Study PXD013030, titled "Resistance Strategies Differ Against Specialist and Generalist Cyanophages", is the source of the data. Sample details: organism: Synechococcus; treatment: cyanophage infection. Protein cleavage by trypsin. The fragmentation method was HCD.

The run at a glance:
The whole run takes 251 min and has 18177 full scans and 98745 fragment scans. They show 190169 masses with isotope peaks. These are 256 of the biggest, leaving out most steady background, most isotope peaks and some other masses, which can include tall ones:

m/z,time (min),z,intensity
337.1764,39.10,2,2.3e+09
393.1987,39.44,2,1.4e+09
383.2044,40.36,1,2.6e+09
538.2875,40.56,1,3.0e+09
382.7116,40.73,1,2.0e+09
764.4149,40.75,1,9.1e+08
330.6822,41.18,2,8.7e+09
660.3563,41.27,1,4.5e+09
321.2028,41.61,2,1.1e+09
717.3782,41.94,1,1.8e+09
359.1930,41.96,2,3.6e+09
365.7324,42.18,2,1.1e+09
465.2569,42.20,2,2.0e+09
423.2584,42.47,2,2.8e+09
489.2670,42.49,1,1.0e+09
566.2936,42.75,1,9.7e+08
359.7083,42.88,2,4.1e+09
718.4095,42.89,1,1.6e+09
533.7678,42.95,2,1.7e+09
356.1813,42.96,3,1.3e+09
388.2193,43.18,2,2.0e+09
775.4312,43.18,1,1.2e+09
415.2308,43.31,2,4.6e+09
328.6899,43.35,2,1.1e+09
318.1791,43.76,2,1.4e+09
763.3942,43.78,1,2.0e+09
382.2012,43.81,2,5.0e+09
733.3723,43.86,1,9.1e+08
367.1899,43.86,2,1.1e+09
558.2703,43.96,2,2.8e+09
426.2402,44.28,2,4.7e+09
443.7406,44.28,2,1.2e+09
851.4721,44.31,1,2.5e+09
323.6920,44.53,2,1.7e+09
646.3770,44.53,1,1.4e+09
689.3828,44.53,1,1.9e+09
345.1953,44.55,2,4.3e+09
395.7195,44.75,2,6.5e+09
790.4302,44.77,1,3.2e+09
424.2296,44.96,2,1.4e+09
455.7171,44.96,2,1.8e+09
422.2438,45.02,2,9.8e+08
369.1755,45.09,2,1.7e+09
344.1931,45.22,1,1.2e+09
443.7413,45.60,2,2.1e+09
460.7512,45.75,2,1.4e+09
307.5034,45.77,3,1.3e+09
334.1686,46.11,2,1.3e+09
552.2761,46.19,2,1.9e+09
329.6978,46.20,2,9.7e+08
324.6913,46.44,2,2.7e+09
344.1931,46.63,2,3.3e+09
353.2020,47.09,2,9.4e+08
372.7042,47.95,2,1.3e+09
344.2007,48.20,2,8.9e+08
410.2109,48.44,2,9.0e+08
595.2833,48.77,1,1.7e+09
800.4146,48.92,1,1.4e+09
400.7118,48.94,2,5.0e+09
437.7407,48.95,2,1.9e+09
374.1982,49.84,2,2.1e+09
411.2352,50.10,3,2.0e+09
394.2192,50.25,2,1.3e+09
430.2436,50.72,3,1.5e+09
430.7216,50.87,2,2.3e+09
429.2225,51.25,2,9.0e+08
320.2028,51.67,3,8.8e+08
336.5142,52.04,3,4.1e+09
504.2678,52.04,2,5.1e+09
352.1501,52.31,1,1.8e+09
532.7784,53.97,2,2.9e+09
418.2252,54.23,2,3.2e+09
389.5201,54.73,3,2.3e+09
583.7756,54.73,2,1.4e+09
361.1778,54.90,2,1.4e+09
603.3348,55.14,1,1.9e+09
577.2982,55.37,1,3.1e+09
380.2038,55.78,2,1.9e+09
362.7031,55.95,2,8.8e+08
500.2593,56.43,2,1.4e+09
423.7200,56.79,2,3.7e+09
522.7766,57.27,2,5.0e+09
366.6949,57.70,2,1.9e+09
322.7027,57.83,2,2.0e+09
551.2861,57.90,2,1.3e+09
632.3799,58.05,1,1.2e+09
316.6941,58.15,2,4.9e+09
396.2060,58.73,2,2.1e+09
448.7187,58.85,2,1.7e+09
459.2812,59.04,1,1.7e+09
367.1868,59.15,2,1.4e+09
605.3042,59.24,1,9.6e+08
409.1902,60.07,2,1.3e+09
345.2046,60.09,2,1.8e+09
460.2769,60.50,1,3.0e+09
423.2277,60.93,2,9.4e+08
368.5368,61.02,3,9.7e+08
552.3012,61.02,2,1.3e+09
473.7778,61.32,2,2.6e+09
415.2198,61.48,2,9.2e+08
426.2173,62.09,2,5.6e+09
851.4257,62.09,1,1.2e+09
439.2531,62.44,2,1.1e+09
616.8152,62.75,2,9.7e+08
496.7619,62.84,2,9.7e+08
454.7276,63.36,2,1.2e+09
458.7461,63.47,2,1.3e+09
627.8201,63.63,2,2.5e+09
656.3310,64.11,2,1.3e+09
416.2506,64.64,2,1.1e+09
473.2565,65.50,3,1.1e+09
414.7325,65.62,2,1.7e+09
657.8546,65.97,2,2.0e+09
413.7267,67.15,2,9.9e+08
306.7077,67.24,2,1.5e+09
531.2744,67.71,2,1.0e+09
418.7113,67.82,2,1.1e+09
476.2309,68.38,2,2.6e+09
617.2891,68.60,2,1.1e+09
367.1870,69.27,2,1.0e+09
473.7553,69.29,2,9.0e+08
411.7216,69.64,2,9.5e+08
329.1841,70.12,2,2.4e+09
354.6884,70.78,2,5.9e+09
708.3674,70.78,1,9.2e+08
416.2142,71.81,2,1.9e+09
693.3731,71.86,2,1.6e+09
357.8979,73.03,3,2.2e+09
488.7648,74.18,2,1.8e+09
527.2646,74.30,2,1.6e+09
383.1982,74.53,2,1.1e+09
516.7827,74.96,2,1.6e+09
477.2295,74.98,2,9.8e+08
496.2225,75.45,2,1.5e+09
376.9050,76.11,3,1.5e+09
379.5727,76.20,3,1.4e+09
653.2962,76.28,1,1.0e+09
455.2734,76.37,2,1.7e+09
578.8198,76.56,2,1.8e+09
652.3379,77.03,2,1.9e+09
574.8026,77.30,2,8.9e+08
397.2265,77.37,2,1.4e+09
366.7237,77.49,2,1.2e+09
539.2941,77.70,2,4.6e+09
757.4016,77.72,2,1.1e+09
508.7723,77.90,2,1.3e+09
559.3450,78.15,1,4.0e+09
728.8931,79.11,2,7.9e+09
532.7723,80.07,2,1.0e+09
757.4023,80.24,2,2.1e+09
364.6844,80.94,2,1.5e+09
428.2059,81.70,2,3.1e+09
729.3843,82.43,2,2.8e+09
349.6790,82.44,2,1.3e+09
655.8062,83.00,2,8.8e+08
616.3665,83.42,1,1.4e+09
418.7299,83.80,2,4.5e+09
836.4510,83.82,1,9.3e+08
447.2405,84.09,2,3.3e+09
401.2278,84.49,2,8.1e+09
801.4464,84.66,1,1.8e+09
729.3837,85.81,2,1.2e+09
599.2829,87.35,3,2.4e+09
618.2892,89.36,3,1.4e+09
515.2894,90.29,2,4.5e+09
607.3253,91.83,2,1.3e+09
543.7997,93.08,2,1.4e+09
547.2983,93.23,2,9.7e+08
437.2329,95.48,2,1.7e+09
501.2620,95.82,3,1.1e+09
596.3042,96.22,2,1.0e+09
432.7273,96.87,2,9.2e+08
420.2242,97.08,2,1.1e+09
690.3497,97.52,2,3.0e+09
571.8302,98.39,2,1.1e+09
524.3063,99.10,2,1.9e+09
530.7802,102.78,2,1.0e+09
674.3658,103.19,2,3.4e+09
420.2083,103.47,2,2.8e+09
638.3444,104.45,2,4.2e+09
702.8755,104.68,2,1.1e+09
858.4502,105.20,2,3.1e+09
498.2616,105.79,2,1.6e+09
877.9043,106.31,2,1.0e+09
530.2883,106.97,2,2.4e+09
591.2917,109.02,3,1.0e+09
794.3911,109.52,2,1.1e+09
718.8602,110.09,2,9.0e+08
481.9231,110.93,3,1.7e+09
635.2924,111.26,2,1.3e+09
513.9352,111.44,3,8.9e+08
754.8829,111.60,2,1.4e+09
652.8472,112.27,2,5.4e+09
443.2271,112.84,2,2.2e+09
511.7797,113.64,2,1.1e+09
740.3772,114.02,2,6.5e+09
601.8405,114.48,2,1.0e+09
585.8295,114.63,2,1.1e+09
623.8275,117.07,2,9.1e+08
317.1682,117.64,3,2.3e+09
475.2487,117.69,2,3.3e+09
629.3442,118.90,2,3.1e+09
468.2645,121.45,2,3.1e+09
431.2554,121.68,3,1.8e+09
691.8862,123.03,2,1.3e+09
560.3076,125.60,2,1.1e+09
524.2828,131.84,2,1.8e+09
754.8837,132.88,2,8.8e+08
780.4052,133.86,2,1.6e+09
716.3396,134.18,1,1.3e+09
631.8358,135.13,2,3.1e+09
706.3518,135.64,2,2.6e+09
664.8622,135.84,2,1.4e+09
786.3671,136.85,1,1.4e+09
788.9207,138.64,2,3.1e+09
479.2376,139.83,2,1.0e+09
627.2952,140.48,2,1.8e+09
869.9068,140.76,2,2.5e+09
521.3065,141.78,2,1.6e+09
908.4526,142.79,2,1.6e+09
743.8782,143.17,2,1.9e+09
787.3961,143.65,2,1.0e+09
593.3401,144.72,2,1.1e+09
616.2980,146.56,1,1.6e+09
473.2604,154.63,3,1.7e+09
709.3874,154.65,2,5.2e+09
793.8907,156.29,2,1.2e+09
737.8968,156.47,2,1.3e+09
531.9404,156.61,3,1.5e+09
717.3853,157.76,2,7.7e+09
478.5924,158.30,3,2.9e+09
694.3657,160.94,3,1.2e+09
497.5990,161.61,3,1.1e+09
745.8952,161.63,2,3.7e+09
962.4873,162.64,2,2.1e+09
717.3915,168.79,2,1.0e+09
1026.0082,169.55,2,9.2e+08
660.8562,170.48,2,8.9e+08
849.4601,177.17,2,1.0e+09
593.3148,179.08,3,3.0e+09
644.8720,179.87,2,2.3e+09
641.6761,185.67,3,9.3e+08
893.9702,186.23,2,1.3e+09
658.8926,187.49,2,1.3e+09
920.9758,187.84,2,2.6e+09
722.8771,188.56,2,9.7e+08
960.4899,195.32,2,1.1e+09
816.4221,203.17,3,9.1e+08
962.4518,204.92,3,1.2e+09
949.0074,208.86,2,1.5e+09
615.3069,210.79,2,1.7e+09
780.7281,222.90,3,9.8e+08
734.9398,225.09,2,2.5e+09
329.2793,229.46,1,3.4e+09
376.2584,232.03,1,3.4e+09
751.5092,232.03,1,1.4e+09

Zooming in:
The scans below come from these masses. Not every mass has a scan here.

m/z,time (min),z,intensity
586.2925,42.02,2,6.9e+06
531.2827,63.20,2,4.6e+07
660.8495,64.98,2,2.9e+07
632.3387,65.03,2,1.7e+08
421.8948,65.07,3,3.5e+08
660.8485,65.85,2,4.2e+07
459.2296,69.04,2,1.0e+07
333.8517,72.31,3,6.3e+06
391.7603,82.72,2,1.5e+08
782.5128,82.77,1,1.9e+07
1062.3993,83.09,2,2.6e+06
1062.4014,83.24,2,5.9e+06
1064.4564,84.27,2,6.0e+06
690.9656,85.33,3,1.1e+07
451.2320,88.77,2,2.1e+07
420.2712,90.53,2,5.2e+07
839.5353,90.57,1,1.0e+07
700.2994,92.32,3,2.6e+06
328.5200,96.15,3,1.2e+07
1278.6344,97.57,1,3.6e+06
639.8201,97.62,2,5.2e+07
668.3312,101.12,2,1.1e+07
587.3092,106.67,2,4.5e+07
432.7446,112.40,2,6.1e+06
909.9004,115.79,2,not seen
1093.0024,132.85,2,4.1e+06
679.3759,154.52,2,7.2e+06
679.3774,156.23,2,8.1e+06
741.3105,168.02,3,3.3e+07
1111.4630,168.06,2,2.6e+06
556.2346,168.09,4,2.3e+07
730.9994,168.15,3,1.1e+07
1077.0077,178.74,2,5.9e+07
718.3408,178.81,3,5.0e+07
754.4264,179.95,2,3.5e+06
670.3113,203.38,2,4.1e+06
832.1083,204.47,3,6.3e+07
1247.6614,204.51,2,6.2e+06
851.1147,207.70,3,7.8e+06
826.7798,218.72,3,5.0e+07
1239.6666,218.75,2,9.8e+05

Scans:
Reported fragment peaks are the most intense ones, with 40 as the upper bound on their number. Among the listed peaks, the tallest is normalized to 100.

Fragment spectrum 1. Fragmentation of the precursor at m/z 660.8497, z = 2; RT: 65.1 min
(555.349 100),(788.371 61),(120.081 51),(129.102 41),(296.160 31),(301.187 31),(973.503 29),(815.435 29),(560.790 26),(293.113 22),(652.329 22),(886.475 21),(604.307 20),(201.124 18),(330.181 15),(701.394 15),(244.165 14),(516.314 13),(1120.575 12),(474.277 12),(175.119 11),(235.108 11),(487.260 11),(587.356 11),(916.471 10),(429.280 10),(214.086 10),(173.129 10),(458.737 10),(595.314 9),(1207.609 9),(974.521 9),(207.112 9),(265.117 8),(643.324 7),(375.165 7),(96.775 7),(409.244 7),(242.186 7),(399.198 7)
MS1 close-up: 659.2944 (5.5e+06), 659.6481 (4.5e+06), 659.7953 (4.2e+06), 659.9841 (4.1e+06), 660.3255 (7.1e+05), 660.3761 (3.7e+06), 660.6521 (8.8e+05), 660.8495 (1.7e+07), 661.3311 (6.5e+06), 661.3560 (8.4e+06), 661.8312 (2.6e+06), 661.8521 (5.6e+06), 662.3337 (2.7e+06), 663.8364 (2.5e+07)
Candidate sequences:
1) ISFSANNASK[Carbamidomethyl]PK - likely, 75%
2) something unlisted - long shot, 25%
Interpreted peaks:
120.08 F immonium
129.10 y1-H2O
973.50 y9
815.44 y7
560.79 y10^2
652.33 parent-NH3^2
886.48 y8
604.31 y11^2
201.12 b2
330.18 b3-H2O
701.39 y6
244.17 y2
516.31 y4
1120.58 y10
235.11 internal SF
487.26 y9^2
587.36 y5
429.28 y3
173.13 a2
1207.61 y11
207.11 internal SF-CO

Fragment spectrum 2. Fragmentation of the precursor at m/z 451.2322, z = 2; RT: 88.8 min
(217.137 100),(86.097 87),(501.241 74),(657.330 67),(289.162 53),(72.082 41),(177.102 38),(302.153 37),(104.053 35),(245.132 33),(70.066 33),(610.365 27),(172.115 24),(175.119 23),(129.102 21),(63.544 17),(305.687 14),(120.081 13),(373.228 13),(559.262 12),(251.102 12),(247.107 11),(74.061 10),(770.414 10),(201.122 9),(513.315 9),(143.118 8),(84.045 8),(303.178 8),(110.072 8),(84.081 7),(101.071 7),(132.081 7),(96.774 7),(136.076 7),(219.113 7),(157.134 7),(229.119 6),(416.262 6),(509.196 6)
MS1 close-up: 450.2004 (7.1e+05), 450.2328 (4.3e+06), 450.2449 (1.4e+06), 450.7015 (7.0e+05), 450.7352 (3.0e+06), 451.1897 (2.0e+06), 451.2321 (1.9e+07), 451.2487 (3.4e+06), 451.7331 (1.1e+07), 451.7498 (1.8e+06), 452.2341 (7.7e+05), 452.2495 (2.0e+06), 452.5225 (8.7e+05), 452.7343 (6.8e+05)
Candidate sequences:
1) MLGVPDNR - near certain, 99%
Interpreted peaks:
217.14 a2
86.10 L/I immonium
501.24 y4
657.33 y6
289.16 y2
72.08 V immonium
302.15 b3
104.05 M immonium
245.13 b2
70.07 P immonium
175.12 y1
770.41 y7

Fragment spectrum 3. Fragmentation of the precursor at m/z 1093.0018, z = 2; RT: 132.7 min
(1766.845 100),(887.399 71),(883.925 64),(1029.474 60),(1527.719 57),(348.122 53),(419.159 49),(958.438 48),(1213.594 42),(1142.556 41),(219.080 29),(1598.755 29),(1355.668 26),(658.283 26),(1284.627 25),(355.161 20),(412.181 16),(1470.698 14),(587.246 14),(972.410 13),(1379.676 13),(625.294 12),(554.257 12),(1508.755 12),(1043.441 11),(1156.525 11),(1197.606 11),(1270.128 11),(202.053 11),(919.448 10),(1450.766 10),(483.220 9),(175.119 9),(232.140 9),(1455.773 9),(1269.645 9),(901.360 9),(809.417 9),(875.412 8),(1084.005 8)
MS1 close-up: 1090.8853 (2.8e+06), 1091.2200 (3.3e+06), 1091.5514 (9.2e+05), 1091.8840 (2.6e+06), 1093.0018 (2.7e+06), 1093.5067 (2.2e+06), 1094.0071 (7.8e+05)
Candidate sequences: none found

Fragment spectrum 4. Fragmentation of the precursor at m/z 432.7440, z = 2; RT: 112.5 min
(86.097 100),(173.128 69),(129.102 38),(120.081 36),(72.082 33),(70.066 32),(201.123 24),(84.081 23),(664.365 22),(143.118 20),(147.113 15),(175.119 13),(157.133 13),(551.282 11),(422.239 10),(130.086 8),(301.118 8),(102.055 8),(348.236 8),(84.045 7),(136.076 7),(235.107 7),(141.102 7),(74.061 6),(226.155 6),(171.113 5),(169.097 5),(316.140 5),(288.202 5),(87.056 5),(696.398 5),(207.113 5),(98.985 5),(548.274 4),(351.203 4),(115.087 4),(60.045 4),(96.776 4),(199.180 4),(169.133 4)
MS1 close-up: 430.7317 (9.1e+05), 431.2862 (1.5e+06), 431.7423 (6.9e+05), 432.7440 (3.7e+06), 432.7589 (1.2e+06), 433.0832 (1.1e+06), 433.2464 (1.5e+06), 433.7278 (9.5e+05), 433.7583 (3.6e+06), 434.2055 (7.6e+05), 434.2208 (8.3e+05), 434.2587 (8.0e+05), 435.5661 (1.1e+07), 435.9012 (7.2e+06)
Candidate sequences:
1) SLIEAGFK - near certain, 99%
Interpreted peaks:
86.10 L/I immonium
173.13 a2
129.10 y1-H2O
120.08 F immonium
201.12 b2
84.08 K-NH3 immonium
664.37 y6
147.11 y1
551.28 y5
422.24 y4
130.09 y1-NH3
102.06 E immonium
84.05 E-H2O immonium
351.20 y3
60.05 a1

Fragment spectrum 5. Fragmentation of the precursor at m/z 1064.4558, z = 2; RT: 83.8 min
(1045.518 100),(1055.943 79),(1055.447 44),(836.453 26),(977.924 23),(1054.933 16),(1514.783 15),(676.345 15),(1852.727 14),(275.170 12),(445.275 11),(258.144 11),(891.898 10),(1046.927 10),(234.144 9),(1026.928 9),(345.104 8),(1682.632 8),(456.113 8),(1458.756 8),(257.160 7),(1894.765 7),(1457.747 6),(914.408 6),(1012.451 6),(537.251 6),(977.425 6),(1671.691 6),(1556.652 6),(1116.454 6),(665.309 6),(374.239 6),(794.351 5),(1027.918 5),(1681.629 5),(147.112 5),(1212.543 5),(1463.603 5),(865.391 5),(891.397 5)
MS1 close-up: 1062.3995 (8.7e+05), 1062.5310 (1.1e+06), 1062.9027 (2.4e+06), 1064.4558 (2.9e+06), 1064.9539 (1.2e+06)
Candidate sequences:
1) [Carbamidomethyl]-QDRDSGAEAEFAEQSSESK - likely, 65%
2) QD[Carbamidomethyl]RDSGAEAEFAEQSSESK - long shot, 10%
3) something unlisted - long shot, 25%
The site of the modification is ambiguous.
Interpreted peaks under the best match:
1055.94 parent-NH3^2
1055.45 parent-H2O^2
234.14 y2
1894.77 b17
914.41 y17^2
1012.45 y9
537.25 y5
1671.69 y16
1556.65 y15
1116.45 b10
665.31 y6
794.35 y7
147.11 y1
1212.54 y11
1463.60 b13
865.39 y8

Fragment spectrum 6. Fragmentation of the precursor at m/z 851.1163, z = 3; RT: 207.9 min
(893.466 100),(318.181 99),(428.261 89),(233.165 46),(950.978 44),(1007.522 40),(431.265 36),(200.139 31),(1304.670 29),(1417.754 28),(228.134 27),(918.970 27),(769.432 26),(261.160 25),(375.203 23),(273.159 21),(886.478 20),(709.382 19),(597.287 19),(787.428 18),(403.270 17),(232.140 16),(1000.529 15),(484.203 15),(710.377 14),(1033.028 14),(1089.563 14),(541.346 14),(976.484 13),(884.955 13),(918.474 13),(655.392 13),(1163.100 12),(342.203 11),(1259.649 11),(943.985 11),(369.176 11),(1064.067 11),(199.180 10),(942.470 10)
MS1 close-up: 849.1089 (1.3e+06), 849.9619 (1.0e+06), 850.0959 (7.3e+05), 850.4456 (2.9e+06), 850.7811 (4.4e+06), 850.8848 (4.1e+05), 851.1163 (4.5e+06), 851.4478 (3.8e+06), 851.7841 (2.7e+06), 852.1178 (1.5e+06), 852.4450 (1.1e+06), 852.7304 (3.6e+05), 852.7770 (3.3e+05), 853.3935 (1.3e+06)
Candidate sequences:
1) [Carbamidomethyl]-GLFIIDPDGVIM[Oxidation]HSTINNLPVGR - long shot, 15%
2) GLFIID[Carbamidomethyl]PDGVIM[Oxidation]HSTINNLPVGR - long shot, 15%
3) something unlisted - likely, 70%
The site of the modification is ambiguous.
Interpreted peaks under the best match:
428.26 y4
200.14 a2
1417.75 b13-CH4SO
228.13 b2
918.97 y17^2 isotope
769.43 y7
375.20 b3
886.48 y17-CH4SO^2
232.14 y2
541.35 y5
918.47 y17^2
655.39 y6
342.20 internal IID
369.18 internal PDGV

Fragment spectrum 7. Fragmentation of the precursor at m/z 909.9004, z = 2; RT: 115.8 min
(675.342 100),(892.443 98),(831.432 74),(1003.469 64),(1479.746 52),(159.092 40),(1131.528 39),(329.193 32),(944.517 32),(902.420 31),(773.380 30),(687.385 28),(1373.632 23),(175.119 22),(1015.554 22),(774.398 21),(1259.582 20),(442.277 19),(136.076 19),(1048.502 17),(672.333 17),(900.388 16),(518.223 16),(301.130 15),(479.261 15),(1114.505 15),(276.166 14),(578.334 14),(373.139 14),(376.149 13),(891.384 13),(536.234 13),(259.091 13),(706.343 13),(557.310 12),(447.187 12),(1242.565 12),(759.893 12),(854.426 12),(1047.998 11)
Candidate sequences:
1) EEWNQQTETDDLGPR as its M+1 isotope - near certain, 99%
Interpreted peaks:
1003.47 y9
159.09 W immonium
1131.53 y10
329.19 y3
902.42 y8
773.38 y7
1373.63 y12
175.12 y1
1259.58 y11
442.28 y4
672.33 y6
900.39 parent-H2O^2
1114.51 y10-NH3
259.09 b2
557.31 y5
1242.57 y11-NH3

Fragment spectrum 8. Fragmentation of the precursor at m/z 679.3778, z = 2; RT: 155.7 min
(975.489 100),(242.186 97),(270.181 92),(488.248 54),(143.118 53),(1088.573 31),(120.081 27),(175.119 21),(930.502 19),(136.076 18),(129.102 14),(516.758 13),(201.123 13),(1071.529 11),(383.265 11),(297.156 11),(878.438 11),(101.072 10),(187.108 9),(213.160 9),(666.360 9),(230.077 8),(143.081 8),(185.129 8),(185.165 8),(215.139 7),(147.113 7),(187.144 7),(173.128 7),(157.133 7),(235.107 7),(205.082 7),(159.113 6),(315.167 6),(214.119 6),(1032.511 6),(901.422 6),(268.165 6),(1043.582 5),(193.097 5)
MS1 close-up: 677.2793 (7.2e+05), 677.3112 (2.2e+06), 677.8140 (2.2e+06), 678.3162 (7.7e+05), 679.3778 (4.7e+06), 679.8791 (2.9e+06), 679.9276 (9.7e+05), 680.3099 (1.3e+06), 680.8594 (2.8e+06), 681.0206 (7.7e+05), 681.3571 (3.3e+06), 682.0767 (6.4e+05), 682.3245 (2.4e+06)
Candidate sequences:
1) [Carbamidomethyl]-LVIPPDLAYGSR - long shot, 30%
2) something unlisted - likely, 70%
Interpreted peaks:
975.49 y9
242.19 a2
270.18 b2
488.25 y9^2
143.12 a1
1088.57 y10
175.12 y1
136.08 Y immonium
383.27 b3
878.44 y8
213.16 internal VI
666.36 y6
185.13 internal LA
185.17 internal VI-CO
157.13 internal LA-CO
235.11 internal AY

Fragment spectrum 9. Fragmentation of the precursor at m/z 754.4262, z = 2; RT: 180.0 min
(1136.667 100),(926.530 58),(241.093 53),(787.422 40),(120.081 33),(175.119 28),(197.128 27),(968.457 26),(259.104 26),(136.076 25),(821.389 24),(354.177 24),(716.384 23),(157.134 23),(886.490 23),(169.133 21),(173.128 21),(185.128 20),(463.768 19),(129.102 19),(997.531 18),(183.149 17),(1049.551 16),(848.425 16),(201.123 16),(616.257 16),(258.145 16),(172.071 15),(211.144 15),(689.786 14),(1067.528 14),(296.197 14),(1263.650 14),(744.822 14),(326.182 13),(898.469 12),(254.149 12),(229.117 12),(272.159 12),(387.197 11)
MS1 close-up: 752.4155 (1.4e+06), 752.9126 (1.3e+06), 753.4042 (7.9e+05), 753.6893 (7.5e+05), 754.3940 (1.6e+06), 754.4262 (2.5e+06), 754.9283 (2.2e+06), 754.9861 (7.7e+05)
Candidate sequences:
1) [Carbamidomethyl]-GGSLPLPVEVVEVR - long shot, 35%
2) something unlisted - likely, 65%
Interpreted peaks:
1136.67 y10
926.53 y8
241.09 b3-H2O
175.12 y1
259.10 b3
354.18 b4-H2O
463.77 y8^2
258.15 internal GSL
172.07 b2

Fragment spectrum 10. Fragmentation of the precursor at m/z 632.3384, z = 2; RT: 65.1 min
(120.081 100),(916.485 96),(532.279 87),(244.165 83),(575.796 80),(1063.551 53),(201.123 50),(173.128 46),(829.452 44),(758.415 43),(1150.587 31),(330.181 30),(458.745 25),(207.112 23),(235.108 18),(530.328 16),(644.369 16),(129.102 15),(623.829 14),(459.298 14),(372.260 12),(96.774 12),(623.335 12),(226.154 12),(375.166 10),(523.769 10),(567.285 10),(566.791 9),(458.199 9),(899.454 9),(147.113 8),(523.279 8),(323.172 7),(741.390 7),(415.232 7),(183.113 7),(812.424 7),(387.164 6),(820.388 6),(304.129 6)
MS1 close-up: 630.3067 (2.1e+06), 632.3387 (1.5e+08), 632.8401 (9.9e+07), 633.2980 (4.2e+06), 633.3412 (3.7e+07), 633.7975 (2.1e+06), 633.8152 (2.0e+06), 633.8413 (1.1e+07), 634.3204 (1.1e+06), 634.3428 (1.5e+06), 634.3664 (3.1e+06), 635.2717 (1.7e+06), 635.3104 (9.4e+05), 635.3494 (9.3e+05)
Candidate sequences:
1) ISFSANNASKPK - near certain, 99%
Interpreted peaks:
120.08 F immonium
916.49 y9
532.28 y10^2
244.17 y2
575.80 y11^2
1063.55 y10
201.12 b2
173.13 a2
829.45 y8
758.42 y7
1150.59 y11
330.18 b3-H2O
458.75 y9^2
207.11 internal SF-CO
235.11 internal SF
530.33 y5
644.37 y6
129.10 y1-H2O
623.83 parent-NH3^2
372.26 y3
623.34 parent-H2O^2
226.15 y2-H2O
523.77 y10-NH3^2
567.29 y11-NH3^2
566.79 y11-H2O^2
899.45 y9-NH3
147.11 y1
523.28 y10-H2O^2
741.39 y7-NH3
415.23 y8^2
183.11 b2-H2O
812.42 y8-NH3
387.16 internal SANN

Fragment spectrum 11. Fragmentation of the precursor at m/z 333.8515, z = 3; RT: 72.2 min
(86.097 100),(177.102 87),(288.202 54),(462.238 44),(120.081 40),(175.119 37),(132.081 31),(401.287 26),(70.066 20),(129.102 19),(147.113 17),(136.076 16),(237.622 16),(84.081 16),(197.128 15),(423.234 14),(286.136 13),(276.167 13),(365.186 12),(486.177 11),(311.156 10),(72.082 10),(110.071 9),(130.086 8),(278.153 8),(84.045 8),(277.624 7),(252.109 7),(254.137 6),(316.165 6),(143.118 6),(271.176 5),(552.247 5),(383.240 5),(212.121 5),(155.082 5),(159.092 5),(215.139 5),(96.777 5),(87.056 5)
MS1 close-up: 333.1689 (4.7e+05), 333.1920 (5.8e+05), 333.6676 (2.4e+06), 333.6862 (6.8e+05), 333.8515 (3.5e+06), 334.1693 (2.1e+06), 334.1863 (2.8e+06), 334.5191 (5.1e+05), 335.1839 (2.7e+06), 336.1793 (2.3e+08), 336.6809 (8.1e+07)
Candidate sequences:
1) SM[Oxidation]HNLLLR - near certain, 98%
Interpreted peaks:
86.10 L/I immonium
288.20 y2
175.12 y1
401.29 y3
486.18 b4
110.07 H immonium
271.18 y2-NH3
383.24 y6^2
87.06 N immonium

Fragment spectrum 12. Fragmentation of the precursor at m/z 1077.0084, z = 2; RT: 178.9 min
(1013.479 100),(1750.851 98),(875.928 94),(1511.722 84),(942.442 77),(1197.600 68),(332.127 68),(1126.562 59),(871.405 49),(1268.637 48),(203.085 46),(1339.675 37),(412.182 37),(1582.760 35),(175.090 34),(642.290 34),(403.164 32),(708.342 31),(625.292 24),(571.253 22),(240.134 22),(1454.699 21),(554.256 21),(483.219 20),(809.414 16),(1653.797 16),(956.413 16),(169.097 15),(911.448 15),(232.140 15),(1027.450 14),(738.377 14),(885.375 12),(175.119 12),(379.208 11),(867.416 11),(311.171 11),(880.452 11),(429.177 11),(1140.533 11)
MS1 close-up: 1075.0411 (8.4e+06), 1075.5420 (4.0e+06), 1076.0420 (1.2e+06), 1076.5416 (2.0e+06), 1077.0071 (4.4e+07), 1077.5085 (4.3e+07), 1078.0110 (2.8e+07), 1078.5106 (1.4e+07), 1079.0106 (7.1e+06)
Candidate sequences:
1) AMEAPAAGDAAALAAYNNTFGR - near certain, 99%
Interpreted peaks:
1013.48 y9
1750.85 y18
875.93 y18^2
1511.72 y15
942.44 y8
1197.60 y11
332.13 b3
1126.56 y10
871.41 y7
1268.64 y12
203.09 b2
1339.68 y13
412.18 internal PAAGD
1582.76 y16
175.09 a2
642.29 b7
403.16 b4
708.34 y6
571.25 b6
240.13 internal APA
1454.70 y14
483.22 internal PAAGDA
1653.80 y17
956.41 b11
169.10 internal AP
911.45 y19^2
232.14 y2
1027.45 b12
885.38 b10
175.12 y1
379.21 y3
867.42 y18-NH3^2
311.17 internal APAA
429.18 internal MEAP
1140.53 b13

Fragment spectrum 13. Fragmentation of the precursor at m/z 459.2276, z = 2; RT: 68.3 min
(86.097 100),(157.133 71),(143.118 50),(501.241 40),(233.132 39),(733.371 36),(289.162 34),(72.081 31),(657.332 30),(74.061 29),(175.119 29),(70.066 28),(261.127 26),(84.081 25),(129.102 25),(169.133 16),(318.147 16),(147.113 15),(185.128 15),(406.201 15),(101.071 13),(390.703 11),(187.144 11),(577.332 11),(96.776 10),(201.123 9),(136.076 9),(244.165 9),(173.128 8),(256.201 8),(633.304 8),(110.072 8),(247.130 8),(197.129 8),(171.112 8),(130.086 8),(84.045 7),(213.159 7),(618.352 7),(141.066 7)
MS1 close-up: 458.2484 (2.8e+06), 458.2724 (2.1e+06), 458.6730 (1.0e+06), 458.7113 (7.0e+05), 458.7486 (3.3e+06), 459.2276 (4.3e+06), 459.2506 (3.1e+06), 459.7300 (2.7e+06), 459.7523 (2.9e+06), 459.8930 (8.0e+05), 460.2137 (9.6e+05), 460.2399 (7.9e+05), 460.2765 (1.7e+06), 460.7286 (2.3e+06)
Relative to scan 2, the neutral mass is about 15.99 Da heavier. The peaks in common include that scan's y1, y2, y4 and y6. Shifted by that mass: that scan's b2 to 261.13, b3 to 318.15.
Candidate sequences:
1) M[Oxidation]LGVPDNR - near certain, 99%
Interpreted peaks:
86.10 L/I immonium
143.12 internal LG-CO
501.24 y4
233.13 a2
289.16 y2
72.08 V immonium
657.33 y6
175.12 y1
70.07 P immonium
261.13 b2
318.15 b3
197.13 b2-CH4SO
171.11 internal LG

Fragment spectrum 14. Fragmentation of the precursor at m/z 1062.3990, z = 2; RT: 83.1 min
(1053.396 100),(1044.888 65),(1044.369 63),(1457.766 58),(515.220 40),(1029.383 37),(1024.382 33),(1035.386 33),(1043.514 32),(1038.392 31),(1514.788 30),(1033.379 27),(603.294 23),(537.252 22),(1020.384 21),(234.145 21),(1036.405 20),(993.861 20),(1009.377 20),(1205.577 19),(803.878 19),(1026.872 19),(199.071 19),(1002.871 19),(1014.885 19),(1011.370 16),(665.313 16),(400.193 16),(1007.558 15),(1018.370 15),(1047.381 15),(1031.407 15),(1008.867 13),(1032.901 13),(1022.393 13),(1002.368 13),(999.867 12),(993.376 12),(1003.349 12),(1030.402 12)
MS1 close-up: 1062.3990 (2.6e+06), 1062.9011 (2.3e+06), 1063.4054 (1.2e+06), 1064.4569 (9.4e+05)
Candidate sequences:
1) QDRDSGAEAEFAEQSSESK and an iron(III) ion in place of three protons (+52.911 Da), position not fixed by the fragments - toss-up, 40%
2) something unlisted - toss-up, 60%
Interpreted peaks:
1053.40 parent-H2O^2
515.22 b4
537.25 y5
234.15 y2
665.31 y6
400.19 b3

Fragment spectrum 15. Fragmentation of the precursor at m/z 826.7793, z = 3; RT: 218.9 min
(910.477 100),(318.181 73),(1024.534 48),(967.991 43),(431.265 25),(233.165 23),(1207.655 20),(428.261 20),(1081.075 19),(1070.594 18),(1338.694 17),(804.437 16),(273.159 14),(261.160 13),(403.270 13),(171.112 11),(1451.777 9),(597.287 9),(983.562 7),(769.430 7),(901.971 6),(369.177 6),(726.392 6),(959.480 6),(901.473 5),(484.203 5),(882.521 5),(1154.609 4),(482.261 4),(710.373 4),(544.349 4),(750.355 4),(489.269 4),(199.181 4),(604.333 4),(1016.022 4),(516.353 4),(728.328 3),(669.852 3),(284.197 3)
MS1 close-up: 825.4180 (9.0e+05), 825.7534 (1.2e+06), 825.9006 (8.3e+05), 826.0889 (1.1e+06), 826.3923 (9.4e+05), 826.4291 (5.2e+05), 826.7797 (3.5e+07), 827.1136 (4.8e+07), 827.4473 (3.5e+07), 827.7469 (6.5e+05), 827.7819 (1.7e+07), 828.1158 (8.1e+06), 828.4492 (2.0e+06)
Candidate sequences:
1) GLFIIDPDGVIMHSTINNLPVGR - near certain, 99%
Interpreted peaks:
910.48 y17^2
318.18 b3
1024.53 y19^2
967.99 y18^2
431.27 b4
233.17 internal LF-CO
1207.66 y11
428.26 y4
1081.08 y20^2
1070.59 y10
1338.69 y12
804.44 y15^2
261.16 internal LF
403.27 a4
171.11 b2
1451.78 y13
983.56 y9
769.43 y7
901.97 y17-NH3^2
369.18 internal PDGV
726.39 y13^2
959.48 y18-NH3^2
901.47 y17-H2O^2
882.52 y8
1154.61 y21^2
482.26 internal PDGVI
544.35 b5
489.27 internal FIID
604.33 y11^2
1016.02 y19-NH3^2
516.35 a5
669.85 y12^2

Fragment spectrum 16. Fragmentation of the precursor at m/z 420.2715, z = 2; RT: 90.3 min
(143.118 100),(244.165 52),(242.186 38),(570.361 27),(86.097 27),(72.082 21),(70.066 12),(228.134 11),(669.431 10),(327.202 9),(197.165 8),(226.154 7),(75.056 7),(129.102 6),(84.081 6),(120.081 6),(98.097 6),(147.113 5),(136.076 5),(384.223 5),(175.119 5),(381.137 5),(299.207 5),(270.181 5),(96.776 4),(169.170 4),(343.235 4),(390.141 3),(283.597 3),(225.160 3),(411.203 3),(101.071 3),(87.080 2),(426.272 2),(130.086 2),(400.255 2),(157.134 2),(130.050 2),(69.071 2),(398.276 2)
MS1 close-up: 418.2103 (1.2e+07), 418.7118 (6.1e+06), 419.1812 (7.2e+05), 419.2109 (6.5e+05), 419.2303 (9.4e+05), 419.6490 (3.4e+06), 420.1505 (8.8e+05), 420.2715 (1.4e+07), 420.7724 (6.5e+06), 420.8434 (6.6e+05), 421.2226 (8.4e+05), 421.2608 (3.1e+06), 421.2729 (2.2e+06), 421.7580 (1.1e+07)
Candidate sequences:
1) [Carbamidomethyl]-IVGGIVPK - very likely, 90%
Interpreted peaks:
143.12 a1
244.17 y2
242.19 a2
570.36 y6
86.10 L/I immonium
72.08 V immonium
70.07 P immonium
228.13 internal GGI
669.43 y7
327.20 b3
226.15 y2-H2O
129.10 y1-H2O
84.08 K-NH3 immonium
147.11 y1
384.22 b4
299.21 a3
270.18 b2
343.24 y3
130.09 y1-NH3

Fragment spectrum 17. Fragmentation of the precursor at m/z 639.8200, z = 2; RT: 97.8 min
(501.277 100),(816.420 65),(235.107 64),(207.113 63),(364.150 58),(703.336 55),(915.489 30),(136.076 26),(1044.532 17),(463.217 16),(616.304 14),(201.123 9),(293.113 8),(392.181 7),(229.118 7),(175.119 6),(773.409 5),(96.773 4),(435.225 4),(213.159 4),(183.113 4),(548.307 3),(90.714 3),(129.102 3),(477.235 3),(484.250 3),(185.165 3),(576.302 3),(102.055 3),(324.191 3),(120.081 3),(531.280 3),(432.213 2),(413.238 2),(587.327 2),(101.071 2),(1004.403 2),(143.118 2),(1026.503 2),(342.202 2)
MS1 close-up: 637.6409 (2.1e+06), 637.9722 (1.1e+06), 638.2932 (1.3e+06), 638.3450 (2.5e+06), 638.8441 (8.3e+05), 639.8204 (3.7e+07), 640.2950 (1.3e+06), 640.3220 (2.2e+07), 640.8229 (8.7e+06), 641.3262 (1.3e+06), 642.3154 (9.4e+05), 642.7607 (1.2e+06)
Candidate sequences:
1) AYEVLSDPQTR - near certain, 99%
Interpreted peaks:
501.28 y4
816.42 y7
235.11 b2
207.11 a2
364.15 b3
703.34 y6
915.49 y8
136.08 Y immonium
1044.53 y9
463.22 b4
616.30 y5
201.12 internal LS
293.11 internal YE
392.18 internal YEV
229.12 internal EV
175.12 y1
435.23 a4
213.16 internal VL
183.11 internal LS-H2O
548.31 a5
484.25 y4-NH3
185.17 internal VL-CO
576.30 b5
102.06 E immonium
324.19 internal EVL-H2O
101.07 Q immonium
342.20 internal EVL

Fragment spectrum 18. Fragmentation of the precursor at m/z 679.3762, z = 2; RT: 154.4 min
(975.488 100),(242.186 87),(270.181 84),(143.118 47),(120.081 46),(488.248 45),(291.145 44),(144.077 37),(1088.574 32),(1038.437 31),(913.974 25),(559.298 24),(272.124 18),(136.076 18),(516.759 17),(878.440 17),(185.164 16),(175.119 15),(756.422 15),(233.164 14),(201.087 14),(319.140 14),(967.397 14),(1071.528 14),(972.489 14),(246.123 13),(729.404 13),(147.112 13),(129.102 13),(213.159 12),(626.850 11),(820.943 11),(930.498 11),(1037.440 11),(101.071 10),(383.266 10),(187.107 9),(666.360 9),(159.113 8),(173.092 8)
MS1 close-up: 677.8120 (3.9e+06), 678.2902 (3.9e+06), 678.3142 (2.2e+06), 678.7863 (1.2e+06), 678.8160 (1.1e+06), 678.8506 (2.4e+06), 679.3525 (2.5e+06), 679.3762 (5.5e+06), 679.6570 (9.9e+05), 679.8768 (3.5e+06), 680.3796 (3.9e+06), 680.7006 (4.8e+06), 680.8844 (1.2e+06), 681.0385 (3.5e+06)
Candidate sequences:
1) [Carbamidomethyl]-LVIPPDLAYGSR - long shot, 30%
2) something unlisted - likely, 70%
Interpreted peaks:
975.49 y9
242.19 a2
270.18 b2
143.12 a1
488.25 y9^2
1088.57 y10
136.08 Y immonium
878.44 y8
185.16 internal VI-CO
175.12 y1
213.16 internal VI
383.27 b3
666.36 y6

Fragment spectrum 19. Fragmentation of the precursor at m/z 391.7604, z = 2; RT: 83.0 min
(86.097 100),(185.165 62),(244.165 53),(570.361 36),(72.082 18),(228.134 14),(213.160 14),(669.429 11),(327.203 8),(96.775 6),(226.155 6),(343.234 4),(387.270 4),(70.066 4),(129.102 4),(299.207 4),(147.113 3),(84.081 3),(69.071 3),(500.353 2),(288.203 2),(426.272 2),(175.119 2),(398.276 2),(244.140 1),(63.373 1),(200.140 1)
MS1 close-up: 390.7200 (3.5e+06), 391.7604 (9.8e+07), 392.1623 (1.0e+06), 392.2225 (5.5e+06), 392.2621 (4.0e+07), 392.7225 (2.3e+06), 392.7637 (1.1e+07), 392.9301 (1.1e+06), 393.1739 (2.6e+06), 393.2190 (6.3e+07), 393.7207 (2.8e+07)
Compared with scan 16, the neutral mass is about 57.02 Da lighter. The peaks in common include scan 16's y1, y2, y3, y6 and y7. Shifted by that mass: scan 16's b2 to 213.16, b4 to 327.20.
Candidate sequences:
1) IVGGIVPK - near certain, 99%
Interpreted peaks:
86.10 L/I immonium
185.17 a2
244.17 y2
570.36 y6
72.08 V immonium
228.13 internal GGI
213.16 b2
669.43 y7
327.20 b4
226.16 y2-H2O
343.23 y3
70.07 P immonium
129.10 y1-H2O
299.21 a4
147.11 y1
84.08 K-NH3 immonium

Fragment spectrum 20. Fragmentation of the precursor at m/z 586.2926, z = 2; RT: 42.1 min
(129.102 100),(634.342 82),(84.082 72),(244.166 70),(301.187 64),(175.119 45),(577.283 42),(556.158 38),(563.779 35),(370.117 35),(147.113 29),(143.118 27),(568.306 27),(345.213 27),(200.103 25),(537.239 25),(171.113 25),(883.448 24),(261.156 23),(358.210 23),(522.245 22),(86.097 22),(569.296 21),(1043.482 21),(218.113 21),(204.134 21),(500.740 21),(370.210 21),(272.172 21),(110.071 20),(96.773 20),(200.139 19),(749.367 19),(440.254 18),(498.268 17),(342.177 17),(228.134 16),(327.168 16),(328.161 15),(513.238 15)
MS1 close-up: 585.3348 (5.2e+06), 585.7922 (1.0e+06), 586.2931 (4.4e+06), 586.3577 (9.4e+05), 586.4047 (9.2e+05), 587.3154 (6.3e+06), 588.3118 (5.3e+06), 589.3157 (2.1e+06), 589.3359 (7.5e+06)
Candidate sequences:
1) GINHDPQHPR as its M+1 isotope - near certain, 98%
Interpreted peaks:
634.34 y5
175.12 y1
577.28 parent-NH3^2
143.12 a2
537.24 b5
171.11 b2
86.10 L/I immonium
500.74 y8^2
272.17 y2
110.07 H immonium
749.37 y6

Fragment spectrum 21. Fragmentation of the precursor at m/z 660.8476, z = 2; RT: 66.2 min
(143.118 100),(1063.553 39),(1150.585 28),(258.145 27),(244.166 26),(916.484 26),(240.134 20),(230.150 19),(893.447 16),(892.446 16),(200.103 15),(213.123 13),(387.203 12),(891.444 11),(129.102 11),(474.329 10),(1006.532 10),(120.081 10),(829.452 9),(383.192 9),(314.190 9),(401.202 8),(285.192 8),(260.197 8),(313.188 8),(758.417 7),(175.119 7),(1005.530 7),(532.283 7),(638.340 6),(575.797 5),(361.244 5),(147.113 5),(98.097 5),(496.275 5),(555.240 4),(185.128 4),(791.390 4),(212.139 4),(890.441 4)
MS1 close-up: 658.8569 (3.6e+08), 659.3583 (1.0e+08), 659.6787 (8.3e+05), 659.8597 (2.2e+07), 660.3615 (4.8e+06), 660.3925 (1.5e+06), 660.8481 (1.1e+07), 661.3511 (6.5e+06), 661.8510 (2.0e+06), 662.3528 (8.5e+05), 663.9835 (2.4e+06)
Against scan 10, the neutral mass is about 57.02 Da heavier. The peaks in common include that scan's y2, y7, y8, y9, y10, y10^2, y11 and y11^2. Moved by the same mass: that scan's b2 to 258.15.
Candidate sequences:
1) [Carbamidomethyl]-ISFSANNASKPK - likely, 65%
2) something unlisted - long shot, 35%
Interpreted peaks:
143.12 a1
1063.55 y10
1150.59 y11
258.15 b2
244.17 y2
916.48 y9
240.13 b2-H2O
230.15 a2
387.20 b3-H2O
129.10 y1-H2O
120.08 F immonium
829.45 y8
313.19 internal SKP
758.42 y7
532.28 y10^2
575.80 y11^2
147.11 y1

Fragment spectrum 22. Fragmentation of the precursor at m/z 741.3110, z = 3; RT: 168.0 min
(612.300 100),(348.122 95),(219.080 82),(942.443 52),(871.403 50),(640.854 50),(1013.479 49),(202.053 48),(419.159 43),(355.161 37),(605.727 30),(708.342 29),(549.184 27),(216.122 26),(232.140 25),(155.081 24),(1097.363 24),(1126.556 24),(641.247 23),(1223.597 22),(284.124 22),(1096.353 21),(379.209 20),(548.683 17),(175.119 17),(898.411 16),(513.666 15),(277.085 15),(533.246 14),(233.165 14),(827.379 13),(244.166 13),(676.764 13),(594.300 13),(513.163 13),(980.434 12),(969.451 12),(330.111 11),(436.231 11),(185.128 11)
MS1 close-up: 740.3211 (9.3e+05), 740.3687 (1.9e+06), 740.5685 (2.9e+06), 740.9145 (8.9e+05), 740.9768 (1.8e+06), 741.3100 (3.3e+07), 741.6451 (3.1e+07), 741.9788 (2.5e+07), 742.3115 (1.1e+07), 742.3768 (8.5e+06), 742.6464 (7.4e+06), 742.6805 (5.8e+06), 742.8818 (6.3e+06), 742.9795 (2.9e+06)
Compared with scan 12, this peptide measures about 68.91 Da heavier. Recurring here: scan 12's y1, y2, y3, y6, y7, y8, y9 and y10. Shifted by that mass: scan 12's b12 to 1096.35.
Candidate sequences:
1) AM[Oxidation]EAPAAGDAAALAAYNNTFGR and an iron(III) ion in place of three protons (+52.911 Da), position not fixed by the fragments - very likely, 90%
Interpreted peaks:
348.12 b3
219.08 b2
942.44 y8
871.40 y7
1013.48 y9
419.16 b4
355.16 b4-CH4SO
708.34 y6
232.14 y2
155.08 b2-CH4SO
1097.36 b12 isotope
1126.56 y10
284.12 b3-CH4SO
1096.35 b12
379.21 y3
175.12 y1
277.09 internal M[Oxidation]E
594.30 y5
330.11 b3-H2O
185.13 internal AL

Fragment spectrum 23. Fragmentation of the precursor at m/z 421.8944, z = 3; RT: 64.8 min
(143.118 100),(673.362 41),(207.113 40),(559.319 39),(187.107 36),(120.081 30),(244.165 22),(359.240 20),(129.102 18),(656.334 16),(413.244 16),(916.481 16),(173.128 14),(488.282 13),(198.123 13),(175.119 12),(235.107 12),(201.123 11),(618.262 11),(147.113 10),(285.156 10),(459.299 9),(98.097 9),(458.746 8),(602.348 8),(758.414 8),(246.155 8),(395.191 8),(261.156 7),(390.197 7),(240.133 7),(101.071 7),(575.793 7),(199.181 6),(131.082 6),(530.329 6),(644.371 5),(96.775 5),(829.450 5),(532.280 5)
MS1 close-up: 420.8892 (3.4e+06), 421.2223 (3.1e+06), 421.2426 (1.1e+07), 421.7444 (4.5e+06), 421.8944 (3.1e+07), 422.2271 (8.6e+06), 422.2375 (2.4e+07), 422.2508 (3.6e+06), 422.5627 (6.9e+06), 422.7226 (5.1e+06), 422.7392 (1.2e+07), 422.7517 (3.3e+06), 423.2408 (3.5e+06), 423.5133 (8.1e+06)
The same neutral mass as scan 10, in a different charge state and at about the same time. Shared peaks include that scan's y5, y6, y7, y8, y9, y9^2, y10^2 and y11^2.
Candidate sequences:
1) ISFSANNASKPK - near certain, 99%
Interpreted peaks:
120.08 F immonium
244.17 y2
129.10 y1-H2O
916.48 y9
173.13 a2
201.12 b2
147.11 y1
458.75 y9^2
758.41 y7
575.79 y11^2
530.33 y5
644.37 y6
829.45 y8
532.28 y10^2

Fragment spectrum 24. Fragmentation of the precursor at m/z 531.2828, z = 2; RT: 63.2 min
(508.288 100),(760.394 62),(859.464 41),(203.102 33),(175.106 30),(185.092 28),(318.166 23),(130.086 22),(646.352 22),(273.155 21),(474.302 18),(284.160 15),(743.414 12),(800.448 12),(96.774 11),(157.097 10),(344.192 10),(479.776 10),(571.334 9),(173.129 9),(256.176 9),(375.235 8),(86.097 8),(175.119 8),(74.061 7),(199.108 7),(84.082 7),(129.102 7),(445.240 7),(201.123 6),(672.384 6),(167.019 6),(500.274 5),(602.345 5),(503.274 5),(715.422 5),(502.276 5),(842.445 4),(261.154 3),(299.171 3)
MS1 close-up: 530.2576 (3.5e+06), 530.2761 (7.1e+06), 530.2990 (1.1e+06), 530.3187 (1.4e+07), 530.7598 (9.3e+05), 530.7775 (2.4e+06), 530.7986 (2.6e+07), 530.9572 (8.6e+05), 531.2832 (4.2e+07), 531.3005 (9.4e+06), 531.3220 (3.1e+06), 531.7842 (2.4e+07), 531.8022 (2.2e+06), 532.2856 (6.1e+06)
Candidate sequences:
1) TTVNGDVTVR - near certain, 99%
Interpreted peaks:
760.39 y7
859.46 y8
203.10 b2
175.11 a2
185.09 b2-H2O
646.35 y6
474.30 y4
284.16 b3-H2O
173.13 internal TV-CO
256.18 y2-H2O
375.24 y3
175.12 y1
74.06 a1
201.12 internal TV

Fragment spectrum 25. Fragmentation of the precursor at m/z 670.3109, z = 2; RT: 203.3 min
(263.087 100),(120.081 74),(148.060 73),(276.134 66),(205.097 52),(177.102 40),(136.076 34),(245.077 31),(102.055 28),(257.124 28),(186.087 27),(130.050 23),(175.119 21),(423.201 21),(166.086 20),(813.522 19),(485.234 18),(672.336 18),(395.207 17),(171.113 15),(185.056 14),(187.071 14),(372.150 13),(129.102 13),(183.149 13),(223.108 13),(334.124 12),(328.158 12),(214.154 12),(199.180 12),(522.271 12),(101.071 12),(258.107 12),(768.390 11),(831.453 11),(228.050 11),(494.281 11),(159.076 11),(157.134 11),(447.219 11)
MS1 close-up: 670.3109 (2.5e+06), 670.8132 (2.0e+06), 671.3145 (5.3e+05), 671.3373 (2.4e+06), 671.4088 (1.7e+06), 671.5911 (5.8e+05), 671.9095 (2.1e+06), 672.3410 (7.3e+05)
Candidate sequences:
1) GFAFVDLANAADE - near certain, 99%
Interpreted peaks:
263.09 y2
120.08 F immonium
148.06 y1
276.13 b3
205.10 b2
177.10 a2
245.08 y2-H2O
102.06 E immonium
257.12 internal ANA
186.09 internal AN
130.05 y1-H2O
423.20 b4
395.21 a4
187.07 internal AD
372.15 internal NAAD
334.12 y3
522.27 b5
258.11 internal AAD
159.08 internal AD-CO

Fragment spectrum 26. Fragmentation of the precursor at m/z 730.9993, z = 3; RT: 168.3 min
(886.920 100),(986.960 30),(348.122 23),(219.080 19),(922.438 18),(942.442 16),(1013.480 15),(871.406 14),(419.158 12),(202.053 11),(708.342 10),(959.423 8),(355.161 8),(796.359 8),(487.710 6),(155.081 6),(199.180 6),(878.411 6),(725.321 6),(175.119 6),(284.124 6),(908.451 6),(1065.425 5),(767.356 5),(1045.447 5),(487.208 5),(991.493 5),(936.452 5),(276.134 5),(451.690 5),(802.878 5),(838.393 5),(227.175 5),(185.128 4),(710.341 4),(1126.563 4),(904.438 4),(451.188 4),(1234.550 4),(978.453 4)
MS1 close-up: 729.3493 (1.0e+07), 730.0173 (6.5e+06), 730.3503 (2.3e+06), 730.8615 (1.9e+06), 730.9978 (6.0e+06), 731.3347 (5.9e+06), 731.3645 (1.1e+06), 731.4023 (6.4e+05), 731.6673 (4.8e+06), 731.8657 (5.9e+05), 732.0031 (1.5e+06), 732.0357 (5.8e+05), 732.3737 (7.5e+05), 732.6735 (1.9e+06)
Compared with scan 22, the neutral mass is about 30.94 Da lighter. The peaks in common include scan 22's b3, b4, y1, y6, y7, y8, y9 and y10. Moved by the same mass: that scan's b12 to 1065.43.
Candidate sequences:
1) AM[Oxidation]EAPAAGDAAALAAYNNTFGR plus a sodium ion in place of a proton (+21.982 Da), site not determined - very likely, 90%
Interpreted peaks:
886.92 y18^2
986.96 y20^2
348.12 b3
219.08 b2
922.44 y19^2
942.44 y8
1013.48 y9
871.41 y7
419.16 b4
708.34 y6
355.16 b4-CH4SO
155.08 b2-CH4SO
878.41 y18-NH3^2
725.32 parent-NH3^3
175.12 y1
284.12 b3-CH4SO
1065.43 b12
767.36 y15^2
802.88 y16^2
838.39 y17^2
185.13 internal AL
1126.56 y10
978.45 y20-NH3^2

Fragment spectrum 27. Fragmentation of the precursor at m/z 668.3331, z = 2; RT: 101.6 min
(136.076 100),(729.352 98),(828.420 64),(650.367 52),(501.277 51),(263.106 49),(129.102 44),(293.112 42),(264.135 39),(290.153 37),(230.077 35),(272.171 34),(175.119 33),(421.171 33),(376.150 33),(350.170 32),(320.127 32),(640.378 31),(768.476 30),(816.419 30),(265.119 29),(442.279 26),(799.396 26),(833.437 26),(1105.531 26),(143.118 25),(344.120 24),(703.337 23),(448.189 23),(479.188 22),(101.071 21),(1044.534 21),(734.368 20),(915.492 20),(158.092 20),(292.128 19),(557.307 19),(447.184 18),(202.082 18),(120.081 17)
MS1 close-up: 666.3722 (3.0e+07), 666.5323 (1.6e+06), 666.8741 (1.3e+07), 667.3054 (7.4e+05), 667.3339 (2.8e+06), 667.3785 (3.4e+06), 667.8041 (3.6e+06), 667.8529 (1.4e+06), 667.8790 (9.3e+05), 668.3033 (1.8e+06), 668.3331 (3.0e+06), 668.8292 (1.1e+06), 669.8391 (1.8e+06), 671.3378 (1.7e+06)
Against scan 17, this peptide measures about 57.03 Da heavier. Shared peaks include scan 17's y1, y4, y6, y7, y8 and y9. Shifted by that mass: scan 17's b2 to 292.13, b3 to 421.17.
Candidate sequences:
1) [Carbamidomethyl]-AYEVLSDPQTR - likely, 65%
2) something unlisted - long shot, 35%
Interpreted peaks:
136.08 Y immonium
501.28 y4
264.14 a2
175.12 y1
421.17 b3
816.42 y7
799.40 y7-NH3
703.34 y6
101.07 a1
1044.53 y9
915.49 y8
158.09 y1-NH3
292.13 b2

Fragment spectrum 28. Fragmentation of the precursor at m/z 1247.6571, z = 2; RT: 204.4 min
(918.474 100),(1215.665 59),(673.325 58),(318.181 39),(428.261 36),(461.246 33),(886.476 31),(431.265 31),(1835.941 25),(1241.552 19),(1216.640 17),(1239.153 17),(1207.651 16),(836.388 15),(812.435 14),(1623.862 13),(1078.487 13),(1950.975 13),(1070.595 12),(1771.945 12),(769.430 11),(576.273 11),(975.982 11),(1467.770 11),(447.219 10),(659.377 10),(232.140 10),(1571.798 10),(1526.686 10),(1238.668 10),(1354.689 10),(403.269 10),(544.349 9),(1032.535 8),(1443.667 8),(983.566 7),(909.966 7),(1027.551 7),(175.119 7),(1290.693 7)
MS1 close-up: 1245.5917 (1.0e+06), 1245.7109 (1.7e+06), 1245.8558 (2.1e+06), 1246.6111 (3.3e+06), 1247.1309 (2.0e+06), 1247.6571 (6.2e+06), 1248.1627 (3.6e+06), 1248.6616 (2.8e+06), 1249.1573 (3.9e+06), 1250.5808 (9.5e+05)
Compared with scan 15, this peptide measures about 15.98 Da heavier. The peaks in common include that scan's b3, b4, b5, y4, y7, y9, y10 and y11. Moved by the same mass, divided by the ion's charge: scan 15's y12 to 1354.69, y13 to 1467.77, y15^2 to 812.44, y17^2 to 918.47, y18^2 to 975.98.
Candidate sequences:
1) GLFIIDPDGVIM[Oxidation]HSTINNLPVGR - near certain, 99%
Interpreted peaks:
918.47 y17^2
1215.67 parent-CH4SO^2
318.18 b3
428.26 y4
886.48 y17-CH4SO^2
431.27 b4
1835.94 y17
1239.15 parent-NH3^2
1207.65 y11
812.44 y15^2
1623.86 y15
1950.98 y18
1070.60 y10
1771.95 y17-CH4SO
769.43 y7
975.98 y18^2
1467.77 y13
659.38 b6
232.14 y2
1354.69 y12
403.27 a4
544.35 b5
1032.54 y19^2
983.57 y9
909.97 y17-NH3^2
1027.55 b10
175.12 y1
1290.69 y12-CH4SO

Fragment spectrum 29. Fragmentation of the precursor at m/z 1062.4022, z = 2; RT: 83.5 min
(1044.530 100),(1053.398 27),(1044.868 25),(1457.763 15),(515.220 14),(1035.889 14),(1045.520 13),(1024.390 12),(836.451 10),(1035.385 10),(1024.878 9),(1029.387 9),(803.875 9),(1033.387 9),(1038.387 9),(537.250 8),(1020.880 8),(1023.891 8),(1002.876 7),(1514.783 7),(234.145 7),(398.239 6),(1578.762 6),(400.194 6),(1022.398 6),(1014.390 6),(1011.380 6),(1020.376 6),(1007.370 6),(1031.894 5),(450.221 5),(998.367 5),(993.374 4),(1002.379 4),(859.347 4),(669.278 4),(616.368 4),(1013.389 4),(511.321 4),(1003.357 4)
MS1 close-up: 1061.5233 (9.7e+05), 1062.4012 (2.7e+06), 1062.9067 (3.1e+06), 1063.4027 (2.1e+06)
Candidate sequences:
1) QDRDSGAEAEFAEQSSESK with an iron(III) ion in place of three protons (+52.911 Da); the site is not settled - toss-up, 40%
2) something unlisted - toss-up, 60%
Interpreted peaks:
1053.40 parent-H2O^2
515.22 b4
537.25 y5
234.15 y2
400.19 b3
450.22 y4
998.37 y18^2

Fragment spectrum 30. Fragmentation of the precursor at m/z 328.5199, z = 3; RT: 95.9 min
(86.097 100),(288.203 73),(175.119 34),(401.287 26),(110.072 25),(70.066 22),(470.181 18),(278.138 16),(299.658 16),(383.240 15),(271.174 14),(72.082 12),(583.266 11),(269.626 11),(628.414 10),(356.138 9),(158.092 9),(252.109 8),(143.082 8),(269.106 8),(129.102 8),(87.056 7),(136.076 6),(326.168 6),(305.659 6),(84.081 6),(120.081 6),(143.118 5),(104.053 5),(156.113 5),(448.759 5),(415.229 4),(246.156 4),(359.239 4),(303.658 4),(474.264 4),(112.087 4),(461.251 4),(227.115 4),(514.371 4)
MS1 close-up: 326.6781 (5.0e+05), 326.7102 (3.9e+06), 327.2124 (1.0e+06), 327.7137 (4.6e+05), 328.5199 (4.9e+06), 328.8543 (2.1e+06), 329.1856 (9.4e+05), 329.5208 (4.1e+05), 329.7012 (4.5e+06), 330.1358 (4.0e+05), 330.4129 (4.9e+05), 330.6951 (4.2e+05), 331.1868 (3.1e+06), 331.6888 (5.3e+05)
Compared with scan 11, this peptide measures about 15.99 Da lighter. The peaks in common include scan 11's y1, y2, y3 and y6^2. Shifted by that mass: that scan's b4 to 470.18.
Candidate sequences:
1) SMHNLLLR - near certain, 99%
Interpreted peaks:
86.10 L/I immonium
288.20 y2
175.12 y1
401.29 y3
110.07 H immonium
470.18 b4
383.24 y6^2
271.17 y2-NH3
583.27 b5
628.41 y5
356.14 b3
158.09 y1-NH3
252.11 internal HN
269.11 internal MH
87.06 N immonium
104.05 M immonium
448.76 y7^2
112.09 R-NH3 immonium
514.37 y4

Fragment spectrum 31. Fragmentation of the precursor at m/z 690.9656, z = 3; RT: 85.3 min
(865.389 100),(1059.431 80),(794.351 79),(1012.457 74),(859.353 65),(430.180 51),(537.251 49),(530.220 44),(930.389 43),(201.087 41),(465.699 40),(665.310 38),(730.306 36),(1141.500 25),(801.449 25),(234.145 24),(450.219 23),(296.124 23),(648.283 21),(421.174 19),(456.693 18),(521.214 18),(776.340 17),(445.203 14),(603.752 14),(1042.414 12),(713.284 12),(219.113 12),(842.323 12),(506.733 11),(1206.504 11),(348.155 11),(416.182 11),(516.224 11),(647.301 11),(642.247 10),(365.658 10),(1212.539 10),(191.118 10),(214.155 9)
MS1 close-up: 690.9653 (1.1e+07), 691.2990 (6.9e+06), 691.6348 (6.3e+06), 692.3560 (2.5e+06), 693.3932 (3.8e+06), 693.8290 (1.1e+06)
Candidate sequences:
1) QDRDSGAEAEFAEQSSESK - near certain, 99%
Interpreted peaks:
865.39 y8
1059.43 b10
794.35 y7
1012.46 y9
859.35 b8
430.18 b8^2
537.25 y5
530.22 b10^2
930.39 b9
201.09 internal AE
465.70 b9^2
665.31 y6
730.31 b7
1141.50 y10
234.15 y2
450.22 y4
648.28 y6-NH3
421.17 b8-H2O^2
456.69 b9-H2O^2
521.21 b10-H2O^2
776.34 y7-H2O
603.75 b11^2
1042.41 b10-NH3
713.28 b7-NH3
219.11 internal FA
842.32 b8-NH3
506.73 y9^2
1206.50 b11
348.16 internal AEF
647.30 y6-H2O
642.25 b6-NH3
365.66 b7^2
1212.54 y11
191.12 internal FA-CO

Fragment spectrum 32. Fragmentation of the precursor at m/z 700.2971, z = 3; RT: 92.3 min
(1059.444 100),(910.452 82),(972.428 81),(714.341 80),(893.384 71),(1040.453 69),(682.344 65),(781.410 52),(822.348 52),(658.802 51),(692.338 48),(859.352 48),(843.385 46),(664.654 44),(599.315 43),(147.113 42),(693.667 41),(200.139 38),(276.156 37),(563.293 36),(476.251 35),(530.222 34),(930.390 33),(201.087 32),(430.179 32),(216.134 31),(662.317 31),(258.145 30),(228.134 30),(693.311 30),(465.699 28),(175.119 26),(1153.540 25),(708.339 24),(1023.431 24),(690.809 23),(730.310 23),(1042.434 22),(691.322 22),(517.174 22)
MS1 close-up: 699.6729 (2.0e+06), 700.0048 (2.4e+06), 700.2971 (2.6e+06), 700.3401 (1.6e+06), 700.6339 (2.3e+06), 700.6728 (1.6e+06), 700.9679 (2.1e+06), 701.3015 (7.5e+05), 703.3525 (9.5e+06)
Candidate sequences:
1) QDRDSGAEAEFAEQS[Formyl]SESK - long shot, 20%
2) QDRDSGAEAEFAEQSS[Formyl]ESK - long shot, 15%
3) something unlisted - likely, 65%
The site of the modification is ambiguous.
Interpreted peaks under the best match:
893.38 y8
1040.45 y9
822.35 y7
859.35 b8
147.11 y1
530.22 b10^2
930.39 b9
430.18 b8^2
216.13 y2-H2O
693.31 y6
465.70 b9^2
1023.43 y9-NH3
730.31 b7

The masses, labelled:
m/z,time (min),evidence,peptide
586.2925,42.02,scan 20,GINHDPQHPR as its M+1 isotope
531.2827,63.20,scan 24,TTVNGDVTVR
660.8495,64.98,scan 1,ISFSANNASK[Carbamidomethyl]PK (uncertain)
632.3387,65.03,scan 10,ISFSANNASKPK
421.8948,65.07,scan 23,ISFSANNASKPK
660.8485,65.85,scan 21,[Carbamidomethyl]-ISFSANNASKPK (uncertain)
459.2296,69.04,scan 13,M[Oxidation]LGVPDNR
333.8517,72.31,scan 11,SM[Oxidation]HNLLLR
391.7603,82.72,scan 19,IVGGIVPK
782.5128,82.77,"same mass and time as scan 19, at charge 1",IVGGIVPK
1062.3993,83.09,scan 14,QDRDSGAEAEFAEQSSESK with an iron(III) ion in place of three protons (+52.911 Da) (unlocalised) (only a guess)
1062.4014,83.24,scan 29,QDRDSGAEAEFAEQSSESK with an iron(III) ion in place of three protons (+52.911 Da) (unlocalised) (only a guess)
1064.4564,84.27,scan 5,[Carbamidomethyl]-QDRDSGAEAEFAEQSSESK (uncertain)
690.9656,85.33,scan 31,QDRDSGAEAEFAEQSSESK
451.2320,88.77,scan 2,MLGVPDNR
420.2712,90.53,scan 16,[Carbamidomethyl]-IVGGIVPK
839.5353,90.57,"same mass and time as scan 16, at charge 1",[Carbamidomethyl]-IVGGIVPK
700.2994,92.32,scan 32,QDRDSGAEAEFAEQS[Formyl]SESK (only a guess)
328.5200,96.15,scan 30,SMHNLLLR
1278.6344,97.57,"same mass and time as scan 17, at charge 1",AYEVLSDPQTR
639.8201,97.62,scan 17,AYEVLSDPQTR
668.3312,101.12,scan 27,[Carbamidomethyl]-AYEVLSDPQTR (uncertain)
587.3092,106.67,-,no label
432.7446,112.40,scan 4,SLIEAGFK
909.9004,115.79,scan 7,EEWNQQTETDDLGPR as its M+1 isotope
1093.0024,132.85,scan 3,no label
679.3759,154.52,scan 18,[Carbamidomethyl]-LVIPPDLAYGSR (only a guess)
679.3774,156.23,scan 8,[Carbamidomethyl]-LVIPPDLAYGSR (only a guess)
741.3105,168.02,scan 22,"AM[Oxidation]EAPAAGDAAALAAYNNTFGR, carrying an iron(III) ion in place of three protons (+52.911 Da) at an undetermined site"
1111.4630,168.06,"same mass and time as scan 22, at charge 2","AM[Oxidation]EAPAAGDAAALAAYNNTFGR, carrying an iron(III) ion in place of three protons (+52.911 Da) at an undetermined site"
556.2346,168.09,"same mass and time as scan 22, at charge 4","AM[Oxidation]EAPAAGDAAALAAYNNTFGR plus an iron(III) ion in place of three protons (+52.911 Da), site not determined"
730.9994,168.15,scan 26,AM[Oxidation]EAPAAGDAAALAAYNNTFGR with a sodium ion in place of a proton (+21.982 Da) (unlocalised)
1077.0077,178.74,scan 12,AMEAPAAGDAAALAAYNNTFGR
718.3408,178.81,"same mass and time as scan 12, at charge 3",AMEAPAAGDAAALAAYNNTFGR
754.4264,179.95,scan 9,[Carbamidomethyl]-GGSLPLPVEVVEVR (only a guess)
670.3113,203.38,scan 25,GFAFVDLANAADE
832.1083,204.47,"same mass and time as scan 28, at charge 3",GLFIIDPDGVIM[Oxidation]HSTINNLPVGR
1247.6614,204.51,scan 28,GLFIIDPDGVIM[Oxidation]HSTINNLPVGR
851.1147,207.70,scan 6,[Carbamidomethyl]-GLFIIDPDGVIM[Oxidation]HSTINNLPVGR (only a guess)
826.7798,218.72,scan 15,GLFIIDPDGVIMHSTINNLPVGR
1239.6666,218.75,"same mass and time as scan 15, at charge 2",GLFIIDPDGVIMHSTINNLPVGR